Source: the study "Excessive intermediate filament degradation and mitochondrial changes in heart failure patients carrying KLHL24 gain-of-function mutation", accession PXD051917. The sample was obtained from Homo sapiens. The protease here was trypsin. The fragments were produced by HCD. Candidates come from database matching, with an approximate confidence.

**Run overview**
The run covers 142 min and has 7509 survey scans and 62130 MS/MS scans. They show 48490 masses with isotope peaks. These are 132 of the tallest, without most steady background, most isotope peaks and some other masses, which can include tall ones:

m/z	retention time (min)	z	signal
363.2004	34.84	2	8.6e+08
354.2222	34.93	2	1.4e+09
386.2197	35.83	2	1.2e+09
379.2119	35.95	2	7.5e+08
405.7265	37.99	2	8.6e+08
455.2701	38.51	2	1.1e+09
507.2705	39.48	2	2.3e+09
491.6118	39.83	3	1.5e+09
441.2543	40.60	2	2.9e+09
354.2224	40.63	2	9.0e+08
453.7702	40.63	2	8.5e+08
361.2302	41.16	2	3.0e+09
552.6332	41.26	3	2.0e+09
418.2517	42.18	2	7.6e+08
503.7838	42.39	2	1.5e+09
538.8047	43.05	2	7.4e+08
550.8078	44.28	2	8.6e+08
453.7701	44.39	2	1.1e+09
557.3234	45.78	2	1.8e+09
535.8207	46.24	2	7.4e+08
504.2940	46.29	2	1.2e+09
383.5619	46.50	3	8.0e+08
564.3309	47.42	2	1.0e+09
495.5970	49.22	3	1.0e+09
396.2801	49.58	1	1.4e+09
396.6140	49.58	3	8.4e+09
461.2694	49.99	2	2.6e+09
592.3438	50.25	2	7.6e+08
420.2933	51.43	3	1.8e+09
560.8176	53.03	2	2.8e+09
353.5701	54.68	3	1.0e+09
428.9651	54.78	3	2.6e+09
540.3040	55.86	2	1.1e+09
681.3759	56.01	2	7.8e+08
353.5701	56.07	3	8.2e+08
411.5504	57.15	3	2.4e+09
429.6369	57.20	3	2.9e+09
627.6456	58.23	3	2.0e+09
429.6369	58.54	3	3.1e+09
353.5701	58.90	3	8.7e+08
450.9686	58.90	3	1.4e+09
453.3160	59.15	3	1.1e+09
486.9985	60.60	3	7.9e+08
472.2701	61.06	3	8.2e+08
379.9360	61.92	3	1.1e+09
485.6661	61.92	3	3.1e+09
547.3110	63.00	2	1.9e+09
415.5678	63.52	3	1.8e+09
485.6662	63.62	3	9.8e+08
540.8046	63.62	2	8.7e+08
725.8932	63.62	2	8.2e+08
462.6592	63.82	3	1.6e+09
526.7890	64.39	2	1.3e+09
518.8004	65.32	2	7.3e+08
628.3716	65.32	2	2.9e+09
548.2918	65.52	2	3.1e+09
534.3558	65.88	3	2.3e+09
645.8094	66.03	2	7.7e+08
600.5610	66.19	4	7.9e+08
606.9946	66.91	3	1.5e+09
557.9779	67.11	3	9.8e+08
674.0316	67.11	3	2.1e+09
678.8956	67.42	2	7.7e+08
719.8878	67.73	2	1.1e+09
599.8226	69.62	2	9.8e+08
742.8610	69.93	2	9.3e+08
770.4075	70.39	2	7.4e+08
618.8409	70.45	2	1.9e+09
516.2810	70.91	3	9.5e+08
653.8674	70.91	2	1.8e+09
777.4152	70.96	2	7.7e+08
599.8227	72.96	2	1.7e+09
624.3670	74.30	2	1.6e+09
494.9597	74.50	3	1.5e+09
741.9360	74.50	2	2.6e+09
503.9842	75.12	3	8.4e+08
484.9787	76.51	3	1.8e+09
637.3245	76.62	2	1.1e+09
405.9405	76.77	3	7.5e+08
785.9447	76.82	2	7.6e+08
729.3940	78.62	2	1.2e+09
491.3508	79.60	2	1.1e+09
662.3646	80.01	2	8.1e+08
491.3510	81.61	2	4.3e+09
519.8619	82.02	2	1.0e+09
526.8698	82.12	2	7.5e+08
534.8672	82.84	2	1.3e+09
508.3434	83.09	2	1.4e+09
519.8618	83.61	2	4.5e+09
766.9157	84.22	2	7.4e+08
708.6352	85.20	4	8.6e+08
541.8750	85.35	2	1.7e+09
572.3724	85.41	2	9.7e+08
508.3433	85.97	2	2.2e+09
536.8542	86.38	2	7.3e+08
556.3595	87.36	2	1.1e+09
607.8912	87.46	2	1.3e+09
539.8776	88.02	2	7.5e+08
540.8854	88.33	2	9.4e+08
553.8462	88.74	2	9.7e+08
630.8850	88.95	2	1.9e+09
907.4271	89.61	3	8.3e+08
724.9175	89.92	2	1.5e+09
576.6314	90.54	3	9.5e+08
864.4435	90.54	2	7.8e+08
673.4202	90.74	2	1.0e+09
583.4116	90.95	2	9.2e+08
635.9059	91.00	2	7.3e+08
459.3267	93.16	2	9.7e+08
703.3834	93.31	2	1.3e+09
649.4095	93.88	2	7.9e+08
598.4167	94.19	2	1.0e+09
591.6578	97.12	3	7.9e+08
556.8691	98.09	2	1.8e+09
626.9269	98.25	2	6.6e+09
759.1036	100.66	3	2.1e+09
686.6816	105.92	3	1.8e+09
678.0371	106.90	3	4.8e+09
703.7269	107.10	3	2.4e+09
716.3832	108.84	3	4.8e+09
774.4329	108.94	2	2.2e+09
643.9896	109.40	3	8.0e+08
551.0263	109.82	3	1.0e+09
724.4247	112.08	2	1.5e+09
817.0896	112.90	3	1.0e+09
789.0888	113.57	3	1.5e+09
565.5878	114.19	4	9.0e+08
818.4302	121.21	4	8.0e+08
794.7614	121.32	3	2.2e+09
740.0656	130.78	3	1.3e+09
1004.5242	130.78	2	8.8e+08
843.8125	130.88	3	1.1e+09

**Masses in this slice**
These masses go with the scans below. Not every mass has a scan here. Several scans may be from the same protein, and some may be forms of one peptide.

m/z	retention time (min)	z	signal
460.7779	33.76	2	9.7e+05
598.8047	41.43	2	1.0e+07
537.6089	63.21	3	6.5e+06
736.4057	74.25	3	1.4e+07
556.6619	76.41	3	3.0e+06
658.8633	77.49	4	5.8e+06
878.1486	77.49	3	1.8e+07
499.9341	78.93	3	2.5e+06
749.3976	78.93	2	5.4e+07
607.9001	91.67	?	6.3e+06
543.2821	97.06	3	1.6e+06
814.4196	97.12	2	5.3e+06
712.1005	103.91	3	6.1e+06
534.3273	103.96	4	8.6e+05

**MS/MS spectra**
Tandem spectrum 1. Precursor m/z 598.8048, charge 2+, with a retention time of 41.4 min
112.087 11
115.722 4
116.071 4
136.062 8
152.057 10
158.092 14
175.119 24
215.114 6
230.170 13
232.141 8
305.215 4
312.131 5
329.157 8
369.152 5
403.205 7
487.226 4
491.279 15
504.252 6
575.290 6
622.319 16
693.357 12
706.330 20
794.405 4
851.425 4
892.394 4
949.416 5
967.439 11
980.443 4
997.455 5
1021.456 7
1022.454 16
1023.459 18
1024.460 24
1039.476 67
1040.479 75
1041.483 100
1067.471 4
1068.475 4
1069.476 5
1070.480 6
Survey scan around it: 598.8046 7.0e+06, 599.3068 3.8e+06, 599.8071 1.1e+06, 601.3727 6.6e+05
Top hit: (+304.21)-GEMATGNGR
Estimated confidence: 0.99
Runners-up: none in contention
From: Prefoldin subunit 3 (VBP1, P61758)
Labelled peaks: y1 (175.119); y7 (706.330); b3 (622.319); b2 (491.279); y1-NH3 (158.092); b4 (693.357); imm R-NH3 (112.087); y3-NH3 (329.157); y2 (232.141); y4 (403.205); y2-NH3 (215.114); y5 (504.252); y6 (575.290); intact tag (305.215); b6 (851.425); b5 (794.405); y5-NH3 (487.226)

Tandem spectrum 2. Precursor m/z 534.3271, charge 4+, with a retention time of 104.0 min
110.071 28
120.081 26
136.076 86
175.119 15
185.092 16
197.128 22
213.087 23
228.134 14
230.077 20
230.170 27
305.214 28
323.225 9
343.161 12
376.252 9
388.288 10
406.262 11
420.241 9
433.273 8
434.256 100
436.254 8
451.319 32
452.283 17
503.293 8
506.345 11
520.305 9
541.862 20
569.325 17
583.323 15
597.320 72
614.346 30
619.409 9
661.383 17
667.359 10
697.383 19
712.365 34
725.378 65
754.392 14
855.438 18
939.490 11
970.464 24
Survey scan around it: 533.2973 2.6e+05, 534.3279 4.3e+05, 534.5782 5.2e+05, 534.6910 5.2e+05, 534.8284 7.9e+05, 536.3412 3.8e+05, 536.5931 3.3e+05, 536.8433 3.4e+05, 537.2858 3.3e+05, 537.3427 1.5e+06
Top hit: (+304.21)-FMELNLAQK(+304.21)K(+304.21)
Estimated confidence: 0.99
Runners-up: none in contention
From: Prefoldin subunit 3 (VBP1, P61758)
Labelled peaks: b3 (712.365); y1 (451.319); intact tag (305.214); imm F (120.081); y4^2 (541.862); b1 (452.283); b2 (583.323); y3^2 (506.345); b5 (939.490)

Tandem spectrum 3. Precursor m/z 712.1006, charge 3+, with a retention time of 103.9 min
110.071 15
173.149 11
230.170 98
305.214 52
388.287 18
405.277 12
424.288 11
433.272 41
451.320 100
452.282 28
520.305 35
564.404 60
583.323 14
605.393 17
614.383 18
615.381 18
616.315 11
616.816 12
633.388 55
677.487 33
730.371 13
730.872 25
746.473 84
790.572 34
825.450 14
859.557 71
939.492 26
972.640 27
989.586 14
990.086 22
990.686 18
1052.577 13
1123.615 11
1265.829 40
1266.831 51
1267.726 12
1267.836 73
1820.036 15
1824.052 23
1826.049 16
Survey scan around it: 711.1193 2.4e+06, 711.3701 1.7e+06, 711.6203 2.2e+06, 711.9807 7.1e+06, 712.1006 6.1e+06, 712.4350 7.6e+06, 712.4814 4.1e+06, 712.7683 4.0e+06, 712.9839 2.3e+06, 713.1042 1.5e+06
Same neutral mass as scan 2, in a different charge state and at about the same time. The peaks in common include that scan's b1, b2, b5 and y1.
Top hit: (+304.21)-FMELNLAQK(+304.21)K(+304.21)
Estimated confidence: 0.99
Runners-up: none in contention
From: Prefoldin subunit 3 (VBP1, P61758)
Labelled peaks: y1 (451.320); intact tag (305.214); b1 (452.282); b5 (939.492); b4 (825.450); b2 (583.323); b6 (1052.577); b7 (1123.615); a1 (424.288)

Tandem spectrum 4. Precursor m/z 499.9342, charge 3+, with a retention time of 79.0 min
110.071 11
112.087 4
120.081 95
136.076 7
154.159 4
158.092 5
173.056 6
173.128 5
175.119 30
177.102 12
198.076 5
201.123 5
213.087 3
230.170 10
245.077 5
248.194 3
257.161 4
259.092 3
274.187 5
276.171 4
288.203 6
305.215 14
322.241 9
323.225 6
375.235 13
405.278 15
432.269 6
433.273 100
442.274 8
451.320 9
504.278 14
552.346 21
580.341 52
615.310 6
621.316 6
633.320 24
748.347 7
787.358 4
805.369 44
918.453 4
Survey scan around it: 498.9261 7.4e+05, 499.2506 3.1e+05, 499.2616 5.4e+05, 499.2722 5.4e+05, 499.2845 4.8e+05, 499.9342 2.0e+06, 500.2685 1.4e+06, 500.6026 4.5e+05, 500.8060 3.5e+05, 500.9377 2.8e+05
Top hit: (+304.21)-QFLGDEETVR
Estimated confidence: 0.99
Runners-up: none in contention
From: Phosphoglycerate mutase 2 (PGAM2, P15259) (or a close relative)
Labelled peaks: b1 (433.273); imm F (120.081); b2 (580.341); y7 (805.369); y1 (175.119); y5 (633.320); a2 (552.346); a1 (405.278); y4 (504.278); intact tag (305.215); y3 (375.235); y6 (748.347); y5-H2O (615.310); GD internal (173.056); y1-NH3 (158.092); y2 (274.187); TV-CO internal (173.128); DE internal (245.077); TV internal (201.123); y2-NH3 (257.161); y8 (918.453); y7-H2O (787.358); imm R-NH3 (112.087); EE internal (259.092)

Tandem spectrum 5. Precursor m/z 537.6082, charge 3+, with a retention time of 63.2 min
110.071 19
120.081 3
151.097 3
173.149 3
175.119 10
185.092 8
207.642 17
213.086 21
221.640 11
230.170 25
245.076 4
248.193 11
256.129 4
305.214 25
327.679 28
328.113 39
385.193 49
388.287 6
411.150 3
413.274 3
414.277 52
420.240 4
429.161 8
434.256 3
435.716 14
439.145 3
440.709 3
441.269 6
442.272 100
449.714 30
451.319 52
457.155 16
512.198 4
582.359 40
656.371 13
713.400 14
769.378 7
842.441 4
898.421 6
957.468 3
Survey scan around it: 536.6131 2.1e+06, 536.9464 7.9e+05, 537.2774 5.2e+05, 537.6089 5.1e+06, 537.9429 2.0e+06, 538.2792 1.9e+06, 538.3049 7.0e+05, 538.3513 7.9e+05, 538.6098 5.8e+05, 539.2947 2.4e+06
Top hit: (+304.21)-HPDDEMMK(+304.21)
Estimated confidence: 0.99
Runners-up: none in contention
From: Cartilage-associated protein (CRTAP, O75718)
Labelled peaks: b1 (442.272); a1 (414.277); y1 (451.319); b4^2 (385.193); y2 (582.359); PDD internal (328.113); b5^2 (449.714); b3^2 (327.679); intact tag (305.214); PD internal (213.086); imm H (110.071); PDDE internal (457.155); y3 (713.400); b1^2 (221.640); PD-CO internal (185.092); b4 (769.378); b5 (898.421); DE internal (245.076); y4 (842.441); b5-H2O^2 (440.709); y5 (957.468)

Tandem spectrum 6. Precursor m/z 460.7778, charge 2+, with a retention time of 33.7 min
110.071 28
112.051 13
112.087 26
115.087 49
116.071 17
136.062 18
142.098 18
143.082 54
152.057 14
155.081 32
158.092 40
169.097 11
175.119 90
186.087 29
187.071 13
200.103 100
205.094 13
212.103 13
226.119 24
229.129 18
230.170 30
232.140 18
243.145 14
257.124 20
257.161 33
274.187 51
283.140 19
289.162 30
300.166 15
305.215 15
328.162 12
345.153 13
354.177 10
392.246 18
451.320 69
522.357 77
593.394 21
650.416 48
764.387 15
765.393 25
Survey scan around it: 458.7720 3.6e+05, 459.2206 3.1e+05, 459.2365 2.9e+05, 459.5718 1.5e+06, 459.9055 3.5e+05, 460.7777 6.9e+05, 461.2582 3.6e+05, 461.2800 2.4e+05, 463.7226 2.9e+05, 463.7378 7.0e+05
Top hit: AAGAGAAK(+304.21)
Estimated confidence: 0.99
Runners-up: none in contention
From: Histone H1.5 (H1-5, P16401)
Labelled peaks: b3 (200.103); y2 (522.357); y1 (451.320); b2 (143.082); a2 (115.087); y4 (650.416); GAG internal (186.087); y3 (593.394); AGAG internal (257.124); intact tag (305.215); a5 (300.166); b5 (328.162)

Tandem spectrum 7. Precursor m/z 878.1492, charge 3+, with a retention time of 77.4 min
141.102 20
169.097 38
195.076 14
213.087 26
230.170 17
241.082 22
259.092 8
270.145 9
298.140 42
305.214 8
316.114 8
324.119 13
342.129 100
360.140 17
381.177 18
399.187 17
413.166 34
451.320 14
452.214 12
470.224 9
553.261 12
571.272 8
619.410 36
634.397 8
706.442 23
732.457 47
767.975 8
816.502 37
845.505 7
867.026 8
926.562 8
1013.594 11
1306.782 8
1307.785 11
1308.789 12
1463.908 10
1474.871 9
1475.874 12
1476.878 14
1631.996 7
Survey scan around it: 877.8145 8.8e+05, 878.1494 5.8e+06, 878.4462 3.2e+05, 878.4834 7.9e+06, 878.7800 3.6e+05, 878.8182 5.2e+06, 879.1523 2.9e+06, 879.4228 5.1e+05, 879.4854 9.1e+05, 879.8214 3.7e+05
Top hit: (+42.01)-SETAPAETATPAPVEK(+304.21)SPAK(+304.21)
Estimated confidence: 0.99
Runners-up: none in contention
From: Histone H1.5 (H1-5, P16401)
Labelled peaks: b3-H2O (342.129); y8^2 (732.457); PAE internal (298.140); AP internal (169.097); y10^2 (816.502); y3 (619.410); b4-H2O (413.166); y4 (706.442); b2-H2O (241.082); AP-CO internal (141.102); ETAP internal (399.187); b3 (360.140); y1 (451.320); y8 (1463.908); TAP internal (270.145); PAETA internal (470.224); y9^2 (767.975); intact tag (305.214); y6^2 (634.397); y11^2 (867.026); PAPVEK(+304.21) internal (926.562); PAETAT internal (571.272); b2 (259.092); PVEK(+304.21)S internal (845.505); y10 (1631.996)

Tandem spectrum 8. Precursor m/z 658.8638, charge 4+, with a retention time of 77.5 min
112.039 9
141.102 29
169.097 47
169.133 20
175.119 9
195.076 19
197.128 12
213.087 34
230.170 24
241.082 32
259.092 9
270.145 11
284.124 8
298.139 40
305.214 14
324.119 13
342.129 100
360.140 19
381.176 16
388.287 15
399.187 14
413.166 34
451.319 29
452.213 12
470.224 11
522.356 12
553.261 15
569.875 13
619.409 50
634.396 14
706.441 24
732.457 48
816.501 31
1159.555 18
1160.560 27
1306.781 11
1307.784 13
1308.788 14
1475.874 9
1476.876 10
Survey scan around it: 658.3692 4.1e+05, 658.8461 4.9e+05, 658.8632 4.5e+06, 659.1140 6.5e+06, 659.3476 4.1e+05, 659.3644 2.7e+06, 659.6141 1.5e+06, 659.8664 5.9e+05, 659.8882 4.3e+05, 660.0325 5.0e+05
Same neutral mass as scan 7, in a different charge state and at about the same time. Shared peaks include scan 7's b2, b3, y1, y3, y4, y6^2, y8^2 and y10^2.
Top hit: (+42.01)-SETAPAETATPAPVEK(+304.21)SPAK(+304.21)
Estimated confidence: 0.99
Runners-up: none in contention
From: Histone H1.5 (H1-5, P16401)
Labelled peaks: b3-H2O (342.129); y3 (619.409); y8^2 (732.457); AP internal (169.097); PAE internal (298.139); b4-H2O (413.166); b2-H2O (241.082); y10^2 (816.501); AP-CO internal (141.102); y1 (451.319); y4 (706.441); PV-CO internal (169.133); b3 (360.140); ETAP internal (399.187); y6^2 (634.396); intact tag (305.214); y5^2 (569.875); y2 (522.356); PV internal (197.128); TAP internal (270.145); PAETA internal (470.224); b2 (259.092)

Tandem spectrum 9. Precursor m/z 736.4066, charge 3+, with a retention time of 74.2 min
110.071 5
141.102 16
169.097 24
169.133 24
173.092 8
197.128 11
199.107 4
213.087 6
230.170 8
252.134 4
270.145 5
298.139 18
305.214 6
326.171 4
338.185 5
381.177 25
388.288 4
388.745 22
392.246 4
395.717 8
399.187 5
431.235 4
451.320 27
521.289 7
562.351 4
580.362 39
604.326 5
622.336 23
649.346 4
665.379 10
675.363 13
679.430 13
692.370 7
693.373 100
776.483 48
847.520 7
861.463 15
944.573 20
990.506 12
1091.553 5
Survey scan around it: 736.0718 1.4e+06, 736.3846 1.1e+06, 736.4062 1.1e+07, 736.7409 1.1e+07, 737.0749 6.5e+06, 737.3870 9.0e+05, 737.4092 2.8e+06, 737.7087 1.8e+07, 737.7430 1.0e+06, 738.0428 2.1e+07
Top hit: (+304.21)-SETAPAETATPAPVEK(+304.21)
Estimated confidence: 0.99
Runners-up: none in contention
From: Histone H1.5 (H1-5, P16401)
Labelled peaks: b4 (693.373); y4 (776.483); y2 (580.362); y1 (451.320); AP internal (169.097); PV-CO internal (169.133); b3 (622.336); y4^2 (388.745); y6 (944.573); PAE internal (298.139); AP-CO internal (141.102); b6 (861.463); b4-H2O (675.363); y3 (679.430); b7 (990.506); PV internal (197.128); a4 (665.379); TA internal (173.092); y5 (847.520); b2 (521.289); intact tag (305.214); b3-H2O (604.326); b8 (1091.553); ETAP internal (399.187); TAP internal (270.145); b1 (392.246); y2-H2O (562.351); PVE internal (326.171); TAP-H2O internal (252.134); TP internal (199.107)

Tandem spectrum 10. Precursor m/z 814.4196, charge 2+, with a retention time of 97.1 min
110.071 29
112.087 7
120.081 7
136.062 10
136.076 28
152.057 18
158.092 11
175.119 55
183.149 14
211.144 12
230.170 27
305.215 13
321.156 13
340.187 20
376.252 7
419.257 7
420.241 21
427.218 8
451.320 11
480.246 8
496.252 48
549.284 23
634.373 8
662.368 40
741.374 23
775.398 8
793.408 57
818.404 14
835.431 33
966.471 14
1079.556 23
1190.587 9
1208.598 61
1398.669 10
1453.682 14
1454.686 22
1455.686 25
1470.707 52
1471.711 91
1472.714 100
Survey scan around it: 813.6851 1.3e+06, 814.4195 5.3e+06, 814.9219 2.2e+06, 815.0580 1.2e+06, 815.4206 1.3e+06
Top hit: (+304.21)-DELMPLESAYR
Estimated confidence: 0.99
Runners-up: none in contention
From: Cartilage-associated protein (CRTAP, O75718)
Labelled peaks: y10 (1208.598); b4 (793.408); y1 (175.119); y4 (496.252); b3 (662.368); y7 (835.431); imm Y (136.076); b2 (549.284); y9 (1079.556); b1 (420.241); PLE internal (340.187); y7-NH3 (818.404); y8 (966.471); PL-CO internal (183.149); y2-NH3 (321.156); intact tag (305.215); PL internal (211.144); y1-NH3 (158.092); y10-H2O (1190.587); b4-H2O (775.398); PLES internal (427.218); a3 (634.373); imm R-NH3 (112.087)

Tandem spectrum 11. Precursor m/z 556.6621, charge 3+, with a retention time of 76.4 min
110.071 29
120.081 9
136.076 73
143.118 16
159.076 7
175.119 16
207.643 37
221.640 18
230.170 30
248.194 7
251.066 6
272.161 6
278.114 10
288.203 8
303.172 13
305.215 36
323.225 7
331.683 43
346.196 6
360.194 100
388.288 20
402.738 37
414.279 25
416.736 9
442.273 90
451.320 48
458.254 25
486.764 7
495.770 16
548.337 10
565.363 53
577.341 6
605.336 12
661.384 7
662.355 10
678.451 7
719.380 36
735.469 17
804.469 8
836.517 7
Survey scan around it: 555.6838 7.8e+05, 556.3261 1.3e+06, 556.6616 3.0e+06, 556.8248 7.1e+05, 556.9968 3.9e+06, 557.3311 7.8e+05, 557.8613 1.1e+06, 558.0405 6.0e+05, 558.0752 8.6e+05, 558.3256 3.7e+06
Top hit: (+304.21)-HYGGLTGLNK(+304.21)
Estimated confidence: 0.99
Runners-up: none in contention
From: Phosphoglycerate mutase 2 (PGAM2, P15259) (or a close relative)
Labelled peaks: b4^2 (360.194); b1 (442.273); imm Y (136.076); y2 (565.363); y1 (451.320); b3^2 (331.683); b4 (719.380); intact tag (305.215); imm H (110.071); a1 (414.279); b6-H2O^2 (458.254); b1^2 (221.640); y4 (735.469); b7^2 (495.770); b2^2 (303.172); b2 (605.336); b3 (662.355); YGG internal (278.114); y2-NH3 (548.337); b5^2 (416.736); y3 (678.451); b7-H2O^2 (486.764); y5 (836.517); TG internal (159.076); a2 (577.341); GLT internal (272.161)

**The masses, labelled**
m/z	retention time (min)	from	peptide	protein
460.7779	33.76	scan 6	AAGAGAAK(+304.21)	H1-5
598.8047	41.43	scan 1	(+304.21)-GEMATGNGR	VBP1
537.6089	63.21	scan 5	(+304.21)-HPDDEMMK(+304.21)	CRTAP
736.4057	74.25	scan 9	(+304.21)-SETAPAETATPAPVEK(+304.21)	H1-5
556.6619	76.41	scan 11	(+304.21)-HYGGLTGLNK(+304.21)	PGAM2 (or a close relative)
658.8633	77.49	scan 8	(+42.01)-SETAPAETATPAPVEK(+304.21)SPAK(+304.21)	H1-5
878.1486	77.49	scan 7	(+42.01)-SETAPAETATPAPVEK(+304.21)SPAK(+304.21)	H1-5
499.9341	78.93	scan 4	(+304.21)-QFLGDEETVR	PGAM2 (or a close relative)
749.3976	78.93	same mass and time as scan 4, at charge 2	(+304.21)-QFLGDEETVR	PGAM2 (or a close relative)
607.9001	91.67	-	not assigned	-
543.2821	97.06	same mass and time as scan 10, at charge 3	(+304.21)-DELMPLESAYR	CRTAP
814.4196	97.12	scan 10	(+304.21)-DELMPLESAYR	CRTAP
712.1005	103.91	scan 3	(+304.21)-FMELNLAQK(+304.21)K(+304.21)	VBP1
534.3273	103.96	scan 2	(+304.21)-FMELNLAQK(+304.21)K(+304.21)	VBP1

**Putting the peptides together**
- Scans 1, 2 and 3: 2 peptides of Prefoldin subunit 3 (VBP1, P61758). These scans cover residues 11-19 and 62-71 of its 197 residues.
- Scans 4 and 11: 2 peptides of Phosphoglycerate mutase 2 (PGAM2, P15259). These scans cover residues 91-100 and 231-240 of its 253 residues. Each could also come from a close relative.
- Scans 5 and 10: 2 peptides of Cartilage-associated protein (CRTAP, O75718). These scans cover residues 39-49 and 175-182 of its 401 residues.
- Scans 6, 7, 8 and 9: 3 peptides of Histone H1.5 (H1-5, P16401). These scans cover residues 2-21 and 28-35 of its 226 residues.